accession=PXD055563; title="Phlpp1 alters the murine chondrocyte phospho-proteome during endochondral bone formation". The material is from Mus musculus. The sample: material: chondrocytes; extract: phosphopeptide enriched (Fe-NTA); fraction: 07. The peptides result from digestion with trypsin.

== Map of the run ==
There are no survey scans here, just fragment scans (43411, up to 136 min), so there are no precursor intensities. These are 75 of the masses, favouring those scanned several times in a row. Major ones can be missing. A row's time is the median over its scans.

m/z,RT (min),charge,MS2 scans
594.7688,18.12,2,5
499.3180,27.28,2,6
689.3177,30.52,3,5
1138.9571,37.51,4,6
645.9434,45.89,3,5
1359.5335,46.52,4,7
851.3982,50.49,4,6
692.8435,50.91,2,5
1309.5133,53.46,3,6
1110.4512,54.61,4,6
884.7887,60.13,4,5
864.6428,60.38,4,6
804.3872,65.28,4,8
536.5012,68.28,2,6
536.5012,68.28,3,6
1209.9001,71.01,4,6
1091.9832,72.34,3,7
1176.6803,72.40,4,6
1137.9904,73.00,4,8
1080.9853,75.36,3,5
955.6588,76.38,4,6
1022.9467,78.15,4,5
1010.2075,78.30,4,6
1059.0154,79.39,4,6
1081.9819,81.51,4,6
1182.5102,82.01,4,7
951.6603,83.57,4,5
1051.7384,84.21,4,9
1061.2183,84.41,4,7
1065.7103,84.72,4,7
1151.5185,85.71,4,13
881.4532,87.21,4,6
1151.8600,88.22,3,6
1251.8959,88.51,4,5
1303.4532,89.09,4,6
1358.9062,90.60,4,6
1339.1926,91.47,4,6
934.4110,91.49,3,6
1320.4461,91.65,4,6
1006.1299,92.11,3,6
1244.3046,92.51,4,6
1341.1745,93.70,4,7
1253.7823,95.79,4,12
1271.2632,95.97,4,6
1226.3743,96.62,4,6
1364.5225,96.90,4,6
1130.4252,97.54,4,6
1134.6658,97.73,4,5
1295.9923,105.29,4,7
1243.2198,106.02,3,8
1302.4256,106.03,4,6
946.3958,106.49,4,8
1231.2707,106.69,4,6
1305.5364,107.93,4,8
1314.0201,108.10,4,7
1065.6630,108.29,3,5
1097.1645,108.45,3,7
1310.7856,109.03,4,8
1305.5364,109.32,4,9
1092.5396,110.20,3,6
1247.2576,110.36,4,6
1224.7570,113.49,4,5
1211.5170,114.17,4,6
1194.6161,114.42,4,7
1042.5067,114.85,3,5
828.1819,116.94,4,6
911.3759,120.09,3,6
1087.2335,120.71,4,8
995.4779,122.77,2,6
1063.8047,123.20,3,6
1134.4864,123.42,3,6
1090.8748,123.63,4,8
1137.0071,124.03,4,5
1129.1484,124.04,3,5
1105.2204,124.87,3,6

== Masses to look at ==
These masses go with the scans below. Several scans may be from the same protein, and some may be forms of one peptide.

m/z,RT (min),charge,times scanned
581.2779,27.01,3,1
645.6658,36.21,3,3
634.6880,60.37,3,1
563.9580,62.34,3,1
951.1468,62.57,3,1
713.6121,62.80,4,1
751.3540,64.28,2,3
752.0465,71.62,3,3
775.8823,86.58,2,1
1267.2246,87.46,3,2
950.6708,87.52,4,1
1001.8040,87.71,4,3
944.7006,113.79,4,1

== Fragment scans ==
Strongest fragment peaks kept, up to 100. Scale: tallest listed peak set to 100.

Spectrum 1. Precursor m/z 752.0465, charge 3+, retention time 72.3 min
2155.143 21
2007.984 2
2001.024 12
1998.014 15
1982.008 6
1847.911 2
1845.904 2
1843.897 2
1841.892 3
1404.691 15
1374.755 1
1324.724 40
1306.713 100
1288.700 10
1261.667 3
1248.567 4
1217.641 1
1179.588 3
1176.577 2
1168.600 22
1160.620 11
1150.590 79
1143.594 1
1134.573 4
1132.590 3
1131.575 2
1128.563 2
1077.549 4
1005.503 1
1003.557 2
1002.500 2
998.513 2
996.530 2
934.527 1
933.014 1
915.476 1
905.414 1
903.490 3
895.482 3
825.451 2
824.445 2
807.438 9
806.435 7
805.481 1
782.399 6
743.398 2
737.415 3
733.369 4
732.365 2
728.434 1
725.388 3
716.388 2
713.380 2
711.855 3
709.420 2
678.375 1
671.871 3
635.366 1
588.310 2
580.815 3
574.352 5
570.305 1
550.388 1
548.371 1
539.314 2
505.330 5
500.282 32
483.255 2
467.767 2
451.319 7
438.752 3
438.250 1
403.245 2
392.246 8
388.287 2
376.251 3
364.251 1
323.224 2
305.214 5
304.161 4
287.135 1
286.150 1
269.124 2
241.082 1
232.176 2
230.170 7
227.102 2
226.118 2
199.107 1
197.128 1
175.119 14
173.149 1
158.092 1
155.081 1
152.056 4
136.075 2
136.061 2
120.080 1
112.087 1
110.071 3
Best hit: [TMTpro]-SFDQLTPEES[Phospho]K[TMTpro]ER (confidence 90%)
Peaks accounted for: 175.119 y1, 304.161 y2, 392.246 b1, 539.314 b2, 782.399 b4, 895.482 b5, 996.530 b6, 158.092 y1-NH3, 286.150 y2-H2O, 287.135 y2-NH3, 805.481 y4-H3PO4, 403.245 y4-H3PO4++, 934.527 y5-H3PO4, 467.767 y5-H3PO4++, 1160.620 y7-H3PO4, 580.815 y7-H3PO4++, 1261.667 y8-H3PO4, 1374.755 y9-H3PO4, 364.251 a1, 112.087 imm(R-NH3), 120.080 imm(F), 305.214 whole tag

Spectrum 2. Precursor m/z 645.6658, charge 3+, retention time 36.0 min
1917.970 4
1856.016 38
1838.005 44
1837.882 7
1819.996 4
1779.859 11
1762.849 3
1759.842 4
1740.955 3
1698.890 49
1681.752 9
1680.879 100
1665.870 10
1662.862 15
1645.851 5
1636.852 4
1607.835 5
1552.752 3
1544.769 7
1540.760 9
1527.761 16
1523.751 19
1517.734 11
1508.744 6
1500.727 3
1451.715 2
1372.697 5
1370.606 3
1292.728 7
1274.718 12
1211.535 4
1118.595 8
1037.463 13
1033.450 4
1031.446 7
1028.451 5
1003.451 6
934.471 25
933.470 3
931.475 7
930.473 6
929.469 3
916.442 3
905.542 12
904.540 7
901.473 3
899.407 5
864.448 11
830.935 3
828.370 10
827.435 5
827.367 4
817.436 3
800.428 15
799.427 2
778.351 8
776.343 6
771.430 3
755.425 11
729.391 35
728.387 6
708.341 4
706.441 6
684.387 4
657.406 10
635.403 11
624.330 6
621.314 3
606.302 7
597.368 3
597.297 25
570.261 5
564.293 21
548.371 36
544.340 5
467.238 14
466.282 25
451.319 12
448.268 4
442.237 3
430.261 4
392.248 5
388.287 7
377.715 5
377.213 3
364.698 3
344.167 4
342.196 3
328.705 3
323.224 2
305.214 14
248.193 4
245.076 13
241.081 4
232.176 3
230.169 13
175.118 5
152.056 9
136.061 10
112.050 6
Best hit: [TMTpro]-GSDGSRS[Phospho]PTASPK[TMTpro] (confidence 90%)
Peaks accounted for: 451.319 y1, 548.371 y2, 635.403 y3, 706.441 y4, 904.540 y6, 564.293 b3, 621.314 b4, 708.341 b5, 864.448 b6, 1031.446 b7, 933.470 b7-H3PO4, 467.238 b7-H3PO4++, 1211.535 b9-H2O, 1003.451 a7, 305.214 whole tag

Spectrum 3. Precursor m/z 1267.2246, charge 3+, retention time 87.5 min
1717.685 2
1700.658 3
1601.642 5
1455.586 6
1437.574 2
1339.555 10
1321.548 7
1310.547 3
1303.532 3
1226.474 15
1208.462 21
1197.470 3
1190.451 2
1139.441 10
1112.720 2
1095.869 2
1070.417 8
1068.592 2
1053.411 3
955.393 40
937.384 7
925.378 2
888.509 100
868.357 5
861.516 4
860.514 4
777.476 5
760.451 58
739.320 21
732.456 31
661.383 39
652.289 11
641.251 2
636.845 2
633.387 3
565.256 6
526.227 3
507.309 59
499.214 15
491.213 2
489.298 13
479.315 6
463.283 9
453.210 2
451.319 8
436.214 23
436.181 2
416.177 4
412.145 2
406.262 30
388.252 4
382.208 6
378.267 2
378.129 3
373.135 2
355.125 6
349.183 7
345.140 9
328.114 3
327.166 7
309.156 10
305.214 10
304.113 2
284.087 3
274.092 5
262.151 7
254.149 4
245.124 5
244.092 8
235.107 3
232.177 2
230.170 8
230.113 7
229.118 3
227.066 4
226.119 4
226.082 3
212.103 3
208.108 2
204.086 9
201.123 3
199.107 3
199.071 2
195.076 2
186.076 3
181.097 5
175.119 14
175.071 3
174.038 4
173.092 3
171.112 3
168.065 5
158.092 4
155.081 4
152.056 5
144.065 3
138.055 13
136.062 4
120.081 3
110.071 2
Best hit: [TMTpro]-TTPGVQPTQGDAATQDLDFDLSS[Phospho]DSESSESSSR (confidence 85%) / [TMTpro]-TTPGVQPTQGDAATQDLDFDLS[Phospho]SDSESSESSSR (confidence 15%)
Fragments explained for the first candidate: 175.119 y1, 262.151 y2, 349.183 y3, 436.214 y4, 565.256 y5, 652.289 y6, 739.320 y7, 868.357 y8, 955.393 y9, 1070.417 y10, 406.262 b1, 507.309 b2, 661.383 b4, 760.451 b5, 888.509 b6, 158.092 y1-NH3, 245.124 y2-NH3, 937.384 y9-H2O, 1139.441 y11-H3PO4, 1226.474 y12-H3PO4, 1339.555 y13-H3PO4, 1601.642 y15-H3PO4, 489.298 b2-H2O, 1068.592 b8-H2O, 378.267 a1, 479.315 a2, 633.387 a4, 732.456 a5, 860.514 a6, 155.081 int. PG, 171.112 int. TP-CO, 173.092 int. AT, 175.071 int. SS, 181.097 int. TP-H2O, 199.107 int. TP, 201.123 int. LS, 212.103 int. TQ-H2O, 226.119 int. QP, 229.118 int. DL, 230.113 int. TQ, 244.092 int. QD, 254.149 int. PGV, 304.113 int. SES, 309.156 int. QPT-H2O, 327.166 int. QPT, 345.140 int. TQD, 378.129 int. DFD, 382.208 int. PGVQ, 416.177 int. ATQD, 491.213 int. DLDF, 499.214 int. PTQGD, 120.081 imm(F), 305.214 whole tag, 861.516 a6 isotope

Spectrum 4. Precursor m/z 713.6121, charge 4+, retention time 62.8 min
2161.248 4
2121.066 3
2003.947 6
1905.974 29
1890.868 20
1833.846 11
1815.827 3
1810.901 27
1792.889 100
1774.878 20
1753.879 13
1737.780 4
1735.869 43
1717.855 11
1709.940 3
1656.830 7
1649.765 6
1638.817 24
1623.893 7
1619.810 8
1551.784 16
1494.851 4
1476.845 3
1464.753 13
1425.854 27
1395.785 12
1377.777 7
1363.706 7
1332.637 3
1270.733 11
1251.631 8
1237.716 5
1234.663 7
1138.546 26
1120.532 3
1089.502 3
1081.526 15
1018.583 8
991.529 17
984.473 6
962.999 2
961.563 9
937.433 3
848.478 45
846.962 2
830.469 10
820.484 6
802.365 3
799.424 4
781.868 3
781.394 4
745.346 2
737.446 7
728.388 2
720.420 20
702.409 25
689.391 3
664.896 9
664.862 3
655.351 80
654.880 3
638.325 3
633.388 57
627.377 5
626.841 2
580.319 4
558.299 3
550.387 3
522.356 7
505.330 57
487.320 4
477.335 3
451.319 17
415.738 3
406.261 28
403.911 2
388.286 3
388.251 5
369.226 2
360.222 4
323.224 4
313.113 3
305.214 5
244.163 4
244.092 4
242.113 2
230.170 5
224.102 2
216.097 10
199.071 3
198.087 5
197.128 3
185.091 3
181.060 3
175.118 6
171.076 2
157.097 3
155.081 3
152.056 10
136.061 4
Best hit: [TMTpro]-TVQSQIGPSSTESRPLGS[Phospho]PPNATR (confidence 99%)
Peaks accounted for: 175.118 y1, 558.299 y5, 655.351 y6, 1089.502 y10, 1332.637 y12, 781.868 y14++, 1649.765 y15, 1833.846 y17, 1890.868 y18, 2003.947 y19, 406.261 b1, 505.330 b2, 633.388 b3, 720.420 b4, 848.478 b5, 961.563 b6, 1018.583 b7, 638.325 y6-NH3, 781.394 y8-H3PO4, 991.529 y10-H3PO4, 1234.663 y12-H3PO4, 1363.706 y13-H3PO4, 1464.753 y14-H3PO4, 1551.784 y15-H3PO4, 1638.817 y16-H3PO4, 1735.869 y17-H3PO4, 1815.827 y17-H2O, 1792.889 y18-H3PO4, 1905.974 y19-H3PO4, 2121.066 y21-H3PO4, 487.320 b2-H2O, 702.409 b4-H2O, 830.469 b5-H2O, 477.335 a2, 820.484 a5, 155.081 int. GP, 157.097 int. PS-CO, 185.091 int. PS, 198.087 int. QS-H2O, 216.097 int. QS, 224.102 int. GPS-H2O, 242.113 int. GPS, 305.214 whole tag

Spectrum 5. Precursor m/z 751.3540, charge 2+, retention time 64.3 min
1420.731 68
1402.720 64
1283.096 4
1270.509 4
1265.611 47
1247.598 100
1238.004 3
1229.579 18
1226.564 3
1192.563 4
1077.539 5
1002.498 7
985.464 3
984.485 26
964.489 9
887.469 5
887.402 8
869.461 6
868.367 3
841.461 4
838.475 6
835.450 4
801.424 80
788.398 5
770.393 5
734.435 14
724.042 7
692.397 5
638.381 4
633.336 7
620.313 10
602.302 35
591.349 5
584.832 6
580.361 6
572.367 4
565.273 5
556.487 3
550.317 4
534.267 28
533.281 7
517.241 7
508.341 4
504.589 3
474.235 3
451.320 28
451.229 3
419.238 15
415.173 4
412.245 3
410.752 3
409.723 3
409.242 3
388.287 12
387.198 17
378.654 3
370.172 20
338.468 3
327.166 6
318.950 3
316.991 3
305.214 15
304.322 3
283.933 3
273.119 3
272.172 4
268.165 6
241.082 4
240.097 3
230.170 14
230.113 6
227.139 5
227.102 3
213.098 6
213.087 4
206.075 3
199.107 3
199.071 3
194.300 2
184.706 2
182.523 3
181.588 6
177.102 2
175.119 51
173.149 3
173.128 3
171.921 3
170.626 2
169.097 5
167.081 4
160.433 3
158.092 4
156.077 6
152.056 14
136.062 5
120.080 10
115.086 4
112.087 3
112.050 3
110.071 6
Best hit: [TMTpro]-DNS[Phospho]PAVFPDR (confidence 99%)
Peaks accounted for: 175.119 y1, 387.198 y3, 534.267 y4, 633.336 y5, 801.424 y7, 158.092 y1-NH3, 273.119 y2-NH3, 370.172 y3-NH3, 517.241 y4-NH3, 984.485 y9-H3PO4, 268.165 int. PAV, 112.087 imm(R-NH3), 120.080 imm(F), 305.214 whole tag

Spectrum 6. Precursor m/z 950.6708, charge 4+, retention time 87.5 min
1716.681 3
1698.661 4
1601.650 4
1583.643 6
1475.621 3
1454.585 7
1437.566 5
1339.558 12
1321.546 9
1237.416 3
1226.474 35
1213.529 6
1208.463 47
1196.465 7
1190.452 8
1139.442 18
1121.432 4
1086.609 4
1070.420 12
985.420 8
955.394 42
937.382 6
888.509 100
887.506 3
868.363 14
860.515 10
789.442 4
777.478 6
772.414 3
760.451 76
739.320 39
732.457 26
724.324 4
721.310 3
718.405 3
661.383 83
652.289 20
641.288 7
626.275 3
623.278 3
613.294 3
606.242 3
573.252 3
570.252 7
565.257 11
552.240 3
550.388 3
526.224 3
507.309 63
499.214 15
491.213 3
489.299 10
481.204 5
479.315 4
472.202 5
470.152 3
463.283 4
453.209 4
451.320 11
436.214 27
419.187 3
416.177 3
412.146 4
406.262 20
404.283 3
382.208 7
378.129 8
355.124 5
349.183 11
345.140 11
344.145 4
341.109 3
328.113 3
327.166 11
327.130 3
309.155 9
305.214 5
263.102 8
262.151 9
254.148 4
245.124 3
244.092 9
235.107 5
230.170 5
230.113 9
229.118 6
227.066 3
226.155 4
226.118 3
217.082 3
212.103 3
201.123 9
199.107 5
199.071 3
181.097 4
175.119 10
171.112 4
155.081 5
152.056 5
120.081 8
Same neutral mass as scan 3, in a different charge state and at about the same time. Shared peaks include scan 3's y3, y4, y5, y6, y7, y8, y9 and y10.
Best hit: [TMTpro]-TTPGVQPTQGDAATQDLDFDLSS[Phospho]DSESSESSSR (confidence 98%)
Peaks accounted for: 175.119 y1, 262.151 y2, 349.183 y3, 436.214 y4, 565.257 y5, 652.289 y6, 739.320 y7, 868.363 y8, 955.394 y9, 1070.420 y10, 1237.416 y11, 406.262 b1, 507.309 b2, 661.383 b4, 760.451 b5, 888.509 b6, 1086.609 b8, 245.124 y2-NH3, 419.187 y4-NH3, 721.310 y7-H2O, 937.382 y9-H2O, 1139.442 y11-H3PO4, 1226.474 y12-H3PO4, 1339.558 y13-H3PO4, 1454.585 y14-H3PO4, 1601.650 y15-H3PO4, 1716.681 y16-H3PO4, 489.299 b2-H2O, 479.315 a2, 732.457 a5, 860.515 a6, 155.081 int. PG, 171.112 int. TP-CO, 181.097 int. TP-H2O, 199.071 int. SE-H2O, 199.107 int. TP, 201.123 int. LS, 212.103 int. TQ-H2O, 217.082 int. SE, 226.118 int. QP, 229.118 int. DL, 230.113 int. TQ, 235.107 int. DF-CO, 244.092 int. QD, 254.148 int. PGV, 263.102 int. DF, 309.155 int. QPT-H2O, 327.130 int. TQD-H2O, 327.166 int. QPT, 344.145 int. DLD, 345.140 int. TQD, 378.129 int. DFD, 382.208 int. PGVQ, 416.177 int. ATQD, 472.202 int. QDLD, 491.213 int. DLDF, 499.214 int. PTQGD, 570.252 int. PTQGDA, 120.081 imm(F), 305.214 whole tag

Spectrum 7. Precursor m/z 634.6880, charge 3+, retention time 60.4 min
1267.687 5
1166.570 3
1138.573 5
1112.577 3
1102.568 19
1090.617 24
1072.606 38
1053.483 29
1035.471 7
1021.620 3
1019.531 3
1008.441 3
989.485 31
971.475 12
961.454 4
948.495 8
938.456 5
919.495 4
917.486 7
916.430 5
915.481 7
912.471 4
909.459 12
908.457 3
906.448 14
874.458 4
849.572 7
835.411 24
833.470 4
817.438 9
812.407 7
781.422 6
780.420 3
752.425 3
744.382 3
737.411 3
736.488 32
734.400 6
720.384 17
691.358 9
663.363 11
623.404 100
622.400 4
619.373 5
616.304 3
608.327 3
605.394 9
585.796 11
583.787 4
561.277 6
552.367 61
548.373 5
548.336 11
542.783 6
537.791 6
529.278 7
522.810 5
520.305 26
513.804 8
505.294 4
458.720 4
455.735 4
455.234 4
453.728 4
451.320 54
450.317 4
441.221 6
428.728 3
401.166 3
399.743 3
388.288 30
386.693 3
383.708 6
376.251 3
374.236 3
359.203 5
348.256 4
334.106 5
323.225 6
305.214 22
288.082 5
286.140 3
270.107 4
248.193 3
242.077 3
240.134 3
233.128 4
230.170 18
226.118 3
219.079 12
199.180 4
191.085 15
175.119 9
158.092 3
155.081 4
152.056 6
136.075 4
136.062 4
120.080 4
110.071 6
Best hit: M[Oxidation]ADK[TMTpro]DGDLIATK[TMTpro] (confidence 99%)
Peaks accounted for: 451.320 y1, 552.367 y2, 623.404 y3, 736.488 y4, 849.572 y5, 1021.620 y7, 219.079 b2, 334.106 b3, 383.708 b4++, 441.221 b5++, 938.456 b6, 1053.483 b7, 1166.570 b8, 583.787 b8++, 605.394 y3-H2O, 155.081 b2-CH4SO, 270.107 b3-CH4SO, 817.438 b5-CH4SO, 874.458 b6-CH4SO, 989.485 b7-CH4SO, 1035.471 b7-H2O, 1102.568 b8-CH4SO, 191.085 a2, 1138.573 a8, 286.140 int. GDL, 288.082 int. DGD, 401.166 int. DGDL, 619.373 int. ADK[TMTpro], 663.363 int. DK[TMTpro]D, 720.384 int. DK[TMTpro]DG, 734.400 int. ADK[TMTpro]D, 305.214 whole tag

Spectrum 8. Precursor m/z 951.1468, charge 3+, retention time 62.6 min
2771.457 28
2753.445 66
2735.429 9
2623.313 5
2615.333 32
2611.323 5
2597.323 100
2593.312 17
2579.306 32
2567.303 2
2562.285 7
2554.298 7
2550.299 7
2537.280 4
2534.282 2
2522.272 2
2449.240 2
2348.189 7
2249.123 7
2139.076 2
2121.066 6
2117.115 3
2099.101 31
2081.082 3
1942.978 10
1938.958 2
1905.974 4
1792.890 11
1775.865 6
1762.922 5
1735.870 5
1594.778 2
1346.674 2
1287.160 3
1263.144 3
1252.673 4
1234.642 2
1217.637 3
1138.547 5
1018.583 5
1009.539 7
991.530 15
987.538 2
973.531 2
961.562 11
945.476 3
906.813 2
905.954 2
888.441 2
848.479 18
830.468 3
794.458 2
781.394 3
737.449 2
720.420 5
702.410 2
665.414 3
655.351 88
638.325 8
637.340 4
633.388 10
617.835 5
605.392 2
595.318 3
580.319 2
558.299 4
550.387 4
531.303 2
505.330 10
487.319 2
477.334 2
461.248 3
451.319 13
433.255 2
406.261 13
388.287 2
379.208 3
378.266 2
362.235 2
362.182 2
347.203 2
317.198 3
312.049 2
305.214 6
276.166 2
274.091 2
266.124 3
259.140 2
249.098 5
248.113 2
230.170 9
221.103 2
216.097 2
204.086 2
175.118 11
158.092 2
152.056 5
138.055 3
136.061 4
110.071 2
Same neutral mass as scan 4, at another charge and at about the same time. Shared peaks include that scan's b3, b4, b5, b6, b7, y1, y5 and y6.
Best hit: [TMTpro]-TVQSQIGPSSTESRPLGS[Phospho]PPNATR (confidence 95%)
Peaks accounted for: 175.118 y1, 276.166 y2, 347.203 y3, 461.248 y4, 558.299 y5, 655.351 y6, 406.261 b1, 505.330 b2, 633.388 b3, 720.420 b4, 848.479 b5, 961.562 b6, 1018.583 b7, 1762.922 b14, 158.092 y1-NH3, 259.140 y2-NH3, 637.340 y6-H2O, 638.325 y6-NH3, 781.394 y8-H3PO4, 991.530 y10-H3PO4, 617.835 y12-H3PO4++, 1735.870 y17-H3PO4, 1792.890 y18-H3PO4, 1905.974 y19-H3PO4, 2121.066 y21-H3PO4, 2249.123 y22-H3PO4, 2348.189 y23-H3PO4, 487.319 b2-H2O, 702.410 b4-H2O, 830.468 b5-H2O, 2099.101 b18-H3PO4, 378.266 a1, 477.334 a2, 605.392 a3, 945.476 prec-NH3+++, 216.097 int. QS, 305.214 whole tag

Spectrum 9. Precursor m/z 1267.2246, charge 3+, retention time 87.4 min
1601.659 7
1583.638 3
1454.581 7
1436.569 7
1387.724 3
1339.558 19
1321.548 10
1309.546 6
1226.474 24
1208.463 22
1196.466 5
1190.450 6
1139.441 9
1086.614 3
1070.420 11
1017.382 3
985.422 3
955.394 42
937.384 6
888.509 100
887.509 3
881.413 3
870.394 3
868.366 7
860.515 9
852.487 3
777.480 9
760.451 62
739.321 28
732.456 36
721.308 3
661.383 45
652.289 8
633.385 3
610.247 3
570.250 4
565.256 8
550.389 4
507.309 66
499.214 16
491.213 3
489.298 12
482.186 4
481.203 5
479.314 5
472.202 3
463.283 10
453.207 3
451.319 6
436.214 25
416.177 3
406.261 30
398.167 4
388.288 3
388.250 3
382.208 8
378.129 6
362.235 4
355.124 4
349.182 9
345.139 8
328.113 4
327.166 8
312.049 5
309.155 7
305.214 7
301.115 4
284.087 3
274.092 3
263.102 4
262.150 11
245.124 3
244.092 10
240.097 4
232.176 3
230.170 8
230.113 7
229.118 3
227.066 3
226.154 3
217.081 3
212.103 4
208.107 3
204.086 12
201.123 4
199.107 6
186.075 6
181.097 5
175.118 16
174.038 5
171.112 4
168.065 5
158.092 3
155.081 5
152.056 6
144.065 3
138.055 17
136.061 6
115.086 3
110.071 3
Same precursor as scan 3 and at about the same time. Shared peaks include that scan's y3, y4, y5, y6, y7, y8, y9 and y10.
Best hit: [TMTpro]-TTPGVQPTQGDAATQDLDFDLSS[Phospho]DSESSESSSR (confidence 85%) / [TMTpro]-TTPGVQPTQGDAATQDLDFDLS[Phospho]SDSESSESSSR (confidence 10%)
Fragments explained for the first candidate: 175.118 y1, 262.150 y2, 349.182 y3, 436.214 y4, 565.256 y5, 652.289 y6, 739.321 y7, 868.366 y8, 955.394 y9, 1070.420 y10, 406.261 b1, 507.309 b2, 661.383 b4, 760.451 b5, 888.509 b6, 1086.614 b8, 158.092 y1-NH3, 245.124 y2-NH3, 721.308 y7-H2O, 937.384 y9-H2O, 1139.441 y11-H3PO4, 1226.474 y12-H3PO4, 1339.558 y13-H3PO4, 1454.581 y14-H3PO4, 1601.659 y15-H3PO4, 489.298 b2-H2O, 479.314 a2, 633.385 a4, 732.456 a5, 860.515 a6, 155.081 int. PG, 171.112 int. TP-CO, 181.097 int. TP-H2O, 199.107 int. TP, 201.123 int. LS, 212.103 int. TQ-H2O, 217.081 int. SE, 229.118 int. DL, 230.113 int. TQ, 244.092 int. QD, 263.102 int. DF, 301.115 int. QGD, 309.155 int. QPT-H2O, 327.166 int. QPT, 345.139 int. TQD, 378.129 int. DFD, 382.208 int. PGVQ, 416.177 int. ATQD, 472.202 int. QDLD, 491.213 int. DLDF, 499.214 int. PTQGD, 570.250 int. PTQGDA, 305.214 whole tag

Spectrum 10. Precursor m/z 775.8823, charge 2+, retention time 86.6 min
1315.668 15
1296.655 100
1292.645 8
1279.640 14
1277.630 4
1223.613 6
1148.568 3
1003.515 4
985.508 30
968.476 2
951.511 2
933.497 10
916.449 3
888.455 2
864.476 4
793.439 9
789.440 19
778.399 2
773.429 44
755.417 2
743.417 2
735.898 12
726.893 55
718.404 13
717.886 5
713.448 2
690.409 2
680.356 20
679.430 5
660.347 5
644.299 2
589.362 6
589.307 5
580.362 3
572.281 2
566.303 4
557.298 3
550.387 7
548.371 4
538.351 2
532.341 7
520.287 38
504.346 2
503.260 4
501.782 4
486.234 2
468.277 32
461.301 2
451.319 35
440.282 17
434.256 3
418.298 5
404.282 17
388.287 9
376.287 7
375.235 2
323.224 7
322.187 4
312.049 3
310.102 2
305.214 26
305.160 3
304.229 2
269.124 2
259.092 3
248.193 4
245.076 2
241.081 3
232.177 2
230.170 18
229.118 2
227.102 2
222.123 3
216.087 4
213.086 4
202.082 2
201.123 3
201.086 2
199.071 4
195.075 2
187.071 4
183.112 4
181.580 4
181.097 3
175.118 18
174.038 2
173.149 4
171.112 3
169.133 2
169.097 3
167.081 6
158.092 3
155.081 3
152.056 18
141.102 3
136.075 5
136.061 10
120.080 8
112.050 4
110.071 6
Best hit: [TMTpro]-YPDIAS[Phospho]PTFR (confidence 99%)
Peaks accounted for: 175.118 y1, 322.187 y2, 520.287 y4, 468.277 b1, 680.356 b3, 793.439 b4, 864.476 b5, 158.092 y1-NH3, 305.160 y2-NH3, 503.260 y4-NH3, 589.307 y5-H3PO4, 660.347 y6-H3PO4, 773.429 y7-H3PO4, 888.455 y8-H3PO4, 985.508 y9-H3PO4, 933.497 b6-H3PO4, 440.282 a1, 726.893 prec-H3PO4++, 120.080 imm(F), 136.075 imm(Y), 305.214 whole tag

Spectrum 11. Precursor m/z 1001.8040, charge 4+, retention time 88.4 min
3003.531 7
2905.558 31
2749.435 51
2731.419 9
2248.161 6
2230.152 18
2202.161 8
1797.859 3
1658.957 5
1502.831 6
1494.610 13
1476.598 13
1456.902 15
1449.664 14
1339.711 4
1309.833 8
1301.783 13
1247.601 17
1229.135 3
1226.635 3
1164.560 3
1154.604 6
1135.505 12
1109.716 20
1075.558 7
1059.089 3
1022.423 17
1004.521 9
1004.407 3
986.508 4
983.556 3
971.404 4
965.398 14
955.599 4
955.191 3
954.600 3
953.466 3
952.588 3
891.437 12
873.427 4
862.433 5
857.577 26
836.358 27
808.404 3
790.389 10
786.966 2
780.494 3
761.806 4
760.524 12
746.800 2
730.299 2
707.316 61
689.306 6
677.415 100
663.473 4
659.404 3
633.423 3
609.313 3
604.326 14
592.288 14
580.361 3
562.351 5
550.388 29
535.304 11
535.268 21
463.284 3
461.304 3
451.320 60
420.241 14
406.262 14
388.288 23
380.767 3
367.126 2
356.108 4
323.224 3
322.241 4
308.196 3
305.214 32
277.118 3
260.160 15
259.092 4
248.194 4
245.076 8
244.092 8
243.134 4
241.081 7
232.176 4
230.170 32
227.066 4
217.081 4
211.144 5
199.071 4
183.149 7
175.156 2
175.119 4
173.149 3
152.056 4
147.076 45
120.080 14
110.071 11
Best hit: unknown

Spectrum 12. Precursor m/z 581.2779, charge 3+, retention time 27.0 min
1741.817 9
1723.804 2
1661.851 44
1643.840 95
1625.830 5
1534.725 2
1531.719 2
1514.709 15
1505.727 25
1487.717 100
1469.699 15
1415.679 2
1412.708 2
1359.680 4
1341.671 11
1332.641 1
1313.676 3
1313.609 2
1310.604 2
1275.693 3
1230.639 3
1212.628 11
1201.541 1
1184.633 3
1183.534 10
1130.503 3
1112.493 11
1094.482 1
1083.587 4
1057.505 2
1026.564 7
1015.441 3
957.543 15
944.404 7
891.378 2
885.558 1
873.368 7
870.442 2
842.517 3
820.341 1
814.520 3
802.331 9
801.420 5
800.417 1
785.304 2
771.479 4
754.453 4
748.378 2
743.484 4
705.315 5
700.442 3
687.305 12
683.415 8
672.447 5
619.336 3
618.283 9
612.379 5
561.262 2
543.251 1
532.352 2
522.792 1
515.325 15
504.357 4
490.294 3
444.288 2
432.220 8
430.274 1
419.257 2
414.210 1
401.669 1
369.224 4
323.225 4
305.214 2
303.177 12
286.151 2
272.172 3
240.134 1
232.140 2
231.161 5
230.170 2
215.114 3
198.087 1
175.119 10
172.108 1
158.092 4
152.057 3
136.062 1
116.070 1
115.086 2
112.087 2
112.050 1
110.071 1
Best hit: [TMTpro]-RAPAAADS[Phospho]GEEAGR (confidence 99%)
Peaks accounted for: 175.119 y1, 232.140 y2, 303.177 y3, 432.220 y4, 561.262 y5, 618.283 y6, 231.161 b1++, 532.352 b2, 700.442 b4, 771.479 b5, 842.517 b6, 957.543 b7, 1310.604 b10, 158.092 y1-NH3, 215.114 y2-NH3, 286.151 y3-NH3, 414.210 y4-H2O, 543.251 y5-H2O, 687.305 y7-H3PO4, 802.331 y8-H3PO4, 401.669 y8-H3PO4++, 873.368 y9-H3PO4, 944.404 y10-H3PO4, 1015.441 y11-H3PO4, 1112.493 y12-H3PO4, 1183.534 y13-H3PO4, 515.325 b2-NH3, 612.379 b3-NH3, 683.415 b4-NH3, 754.453 b5-NH3, 1026.564 b8-H3PO4, 1083.587 b9-H3PO4, 1212.628 b10-H3PO4, 1341.671 b11-H3PO4, 1412.708 b12-H3PO4, 504.357 a2, 672.447 a4, 743.484 a5, 814.520 a6, 1741.817 prec, 240.134 int. APA, 112.087 imm(R-NH3), 305.214 whole tag

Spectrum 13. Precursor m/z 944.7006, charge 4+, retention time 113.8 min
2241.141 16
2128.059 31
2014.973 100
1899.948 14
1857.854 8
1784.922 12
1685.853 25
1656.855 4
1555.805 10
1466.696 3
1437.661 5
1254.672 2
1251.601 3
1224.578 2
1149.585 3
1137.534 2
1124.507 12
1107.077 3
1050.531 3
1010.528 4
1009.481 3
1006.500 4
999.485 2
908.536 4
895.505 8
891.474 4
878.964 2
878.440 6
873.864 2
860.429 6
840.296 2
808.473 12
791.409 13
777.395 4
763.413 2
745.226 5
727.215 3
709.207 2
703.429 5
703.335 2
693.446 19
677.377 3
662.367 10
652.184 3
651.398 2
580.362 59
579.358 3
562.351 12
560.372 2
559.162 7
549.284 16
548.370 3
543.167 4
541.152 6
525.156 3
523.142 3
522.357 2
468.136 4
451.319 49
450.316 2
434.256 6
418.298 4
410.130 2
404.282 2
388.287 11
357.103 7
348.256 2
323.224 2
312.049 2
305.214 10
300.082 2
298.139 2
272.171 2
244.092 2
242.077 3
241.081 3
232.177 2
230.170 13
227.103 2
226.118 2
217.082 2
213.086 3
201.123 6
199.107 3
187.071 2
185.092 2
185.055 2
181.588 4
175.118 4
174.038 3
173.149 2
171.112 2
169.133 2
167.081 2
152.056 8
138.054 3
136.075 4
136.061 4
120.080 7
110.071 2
Best hit: [TMTpro]-EDLESMDK[TMTpro]EVDDILGEGS[Phospho]DDSDIEK[TMTpro] (confidence 99%)
Peaks accounted for: 451.319 y1, 580.362 y2, 693.446 y3, 808.473 y4, 895.505 y5, 1010.528 y6, 434.256 b1, 549.284 b2, 662.367 b3, 791.409 b4, 878.440 b5, 1009.481 b6, 1124.507 b7, 1685.853 b9, 1784.922 b10, 1899.948 b11, 2014.973 b12, 2128.059 b13, 2241.141 b14, 1149.585 b15++, 562.351 y2-H2O, 1251.601 y9-H3PO4, 1437.661 y11-H3PO4, 860.429 b5-H2O, 999.485 b12-NH3++, 763.413 a4, 171.112 int. LG, 187.071 int. GE, 217.082 int. ES, 244.092 int. GEG, 677.377 int. DK[TMTpro]E, 305.214 whole tag

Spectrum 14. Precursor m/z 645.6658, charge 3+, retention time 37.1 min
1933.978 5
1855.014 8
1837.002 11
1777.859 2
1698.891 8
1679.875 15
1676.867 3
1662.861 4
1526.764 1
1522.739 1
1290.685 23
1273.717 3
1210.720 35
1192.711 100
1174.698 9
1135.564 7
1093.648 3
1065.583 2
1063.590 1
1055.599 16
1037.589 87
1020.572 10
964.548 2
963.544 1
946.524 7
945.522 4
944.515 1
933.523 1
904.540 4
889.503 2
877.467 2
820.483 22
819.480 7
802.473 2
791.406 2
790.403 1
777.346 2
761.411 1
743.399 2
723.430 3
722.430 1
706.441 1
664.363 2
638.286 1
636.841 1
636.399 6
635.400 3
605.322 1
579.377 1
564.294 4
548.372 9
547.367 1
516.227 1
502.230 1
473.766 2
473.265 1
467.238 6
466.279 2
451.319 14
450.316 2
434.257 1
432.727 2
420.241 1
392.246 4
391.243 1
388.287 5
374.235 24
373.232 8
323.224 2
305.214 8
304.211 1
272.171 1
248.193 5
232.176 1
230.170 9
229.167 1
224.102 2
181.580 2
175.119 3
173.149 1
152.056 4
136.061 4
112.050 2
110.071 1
The same precursor as scan 2. The peaks in common include scan 2's b3, y1, y2, y3, y4 and y6.
Best hit: [TMTpro]-GSDGSRS[Phospho]PTASPK[TMTpro] (confidence 85%)
Peaks accounted for: 451.319 y1, 548.372 y2, 635.400 y3, 706.441 y4, 904.540 y6, 564.294 b3, 432.727 b6++, 516.227 b7++, 605.322 y8-H2O++, 1273.717 y10-H3PO4, 467.238 b7-H3PO4++, 305.214 whole tag

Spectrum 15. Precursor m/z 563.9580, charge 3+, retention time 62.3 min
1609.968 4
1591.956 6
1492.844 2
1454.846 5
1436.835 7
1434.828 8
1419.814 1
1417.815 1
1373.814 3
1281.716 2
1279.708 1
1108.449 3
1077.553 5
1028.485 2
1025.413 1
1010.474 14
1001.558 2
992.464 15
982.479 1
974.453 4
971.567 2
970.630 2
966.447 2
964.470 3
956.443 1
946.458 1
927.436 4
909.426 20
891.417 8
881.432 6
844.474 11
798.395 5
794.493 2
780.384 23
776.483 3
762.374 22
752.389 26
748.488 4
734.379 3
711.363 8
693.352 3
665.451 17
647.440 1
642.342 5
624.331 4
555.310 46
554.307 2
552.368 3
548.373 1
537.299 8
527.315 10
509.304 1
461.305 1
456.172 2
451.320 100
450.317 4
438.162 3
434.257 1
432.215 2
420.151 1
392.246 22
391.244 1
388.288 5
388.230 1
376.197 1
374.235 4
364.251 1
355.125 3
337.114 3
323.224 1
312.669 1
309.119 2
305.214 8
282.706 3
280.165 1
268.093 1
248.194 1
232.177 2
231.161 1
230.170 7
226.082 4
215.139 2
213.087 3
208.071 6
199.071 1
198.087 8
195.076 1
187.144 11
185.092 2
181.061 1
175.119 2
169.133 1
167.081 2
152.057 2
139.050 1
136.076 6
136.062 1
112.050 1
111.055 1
Best hit: [TMTpro]-SYSS[Phospho]SETLK[TMTpro] (confidence 60%) / [TMTpro]-SYSSS[Phospho]ETLK[TMTpro] (confidence 30%) / [TMTpro]-SYS[Phospho]SSETLK[TMTpro] (confidence 10%)
Fragments explained for the first candidate: 451.320 y1, 282.706 y2++, 665.451 y3, 794.493 y4, 392.246 b1, 555.310 b2, 642.342 b3, 1025.413 b6, 647.440 y3-H2O, 776.483 y4-H2O, 537.299 b2-H2O, 624.331 b3-H2O, 711.363 b4-H3PO4, 798.395 b5-H3PO4, 927.436 b6-H3PO4, 1028.485 b7-H3PO4, 1108.449 b7-H2O, 364.251 a1, 527.315 a2, 187.144 int. TL-CO, 215.139 int. TL, 136.076 imm(Y), 305.214 whole tag

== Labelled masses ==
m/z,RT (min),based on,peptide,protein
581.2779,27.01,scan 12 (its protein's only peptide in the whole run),[TMTpro]-RAPAAADS[Phospho]GEEAGR,Crybg1 (rests on one peptide)
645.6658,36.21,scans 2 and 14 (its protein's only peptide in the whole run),[TMTpro]-GSDGSRS[Phospho]PTASPK[TMTpro],Pdzrn3 (rests on one peptide)
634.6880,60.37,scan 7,M[Oxidation]ADK[TMTpro]DGDLIATK[TMTpro],Calu
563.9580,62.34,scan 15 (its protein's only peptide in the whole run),[TMTpro]-SYSS[Phospho]SETLK[TMTpro] (site uncertain),Tenm2 (or a close relative) (rests on one peptide)
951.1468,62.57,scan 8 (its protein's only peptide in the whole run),[TMTpro]-TVQSQIGPSSTESRPLGS[Phospho]PPNATR,Phf12 (rests on one peptide)
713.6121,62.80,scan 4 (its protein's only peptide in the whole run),[TMTpro]-TVQSQIGPSSTESRPLGS[Phospho]PPNATR,Phf12 (rests on one peptide)
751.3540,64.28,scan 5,[TMTpro]-DNS[Phospho]PAVFPDR,Ctdp1
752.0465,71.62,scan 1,[TMTpro]-SFDQLTPEES[Phospho]K[TMTpro]ER,Calu
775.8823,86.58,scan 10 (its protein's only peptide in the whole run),[TMTpro]-YPDIAS[Phospho]PTFR,Nav3 (rests on one peptide)
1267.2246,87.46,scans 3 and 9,[TMTpro]-TTPGVQPTQGDAATQDLDFDLSS[Phospho]DSESSESSSR (site uncertain),Ctdp1
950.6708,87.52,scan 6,[TMTpro]-TTPGVQPTQGDAATQDLDFDLSS[Phospho]DSESSESSSR,Ctdp1
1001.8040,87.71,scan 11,unassigned,-
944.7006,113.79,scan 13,[TMTpro]-EDLESMDK[TMTpro]EVDDILGEGS[Phospho]DDSDIEK[TMTpro],Ctdp1

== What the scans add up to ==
- Scans 1 and 7: 2 peptides of Calumenin (Calu, O35887). These scans cover residues 60-72 and 162-173 of its 315 residues.
- Scans 3, 5, 6, 9 and 13: 3 peptides of RNA polymerase II subunit A C-terminal domain phosphatase (Ctdp1, Q7TSG2). These scans cover residues 437-469, 728-737 and 843-867 of its 960 residues.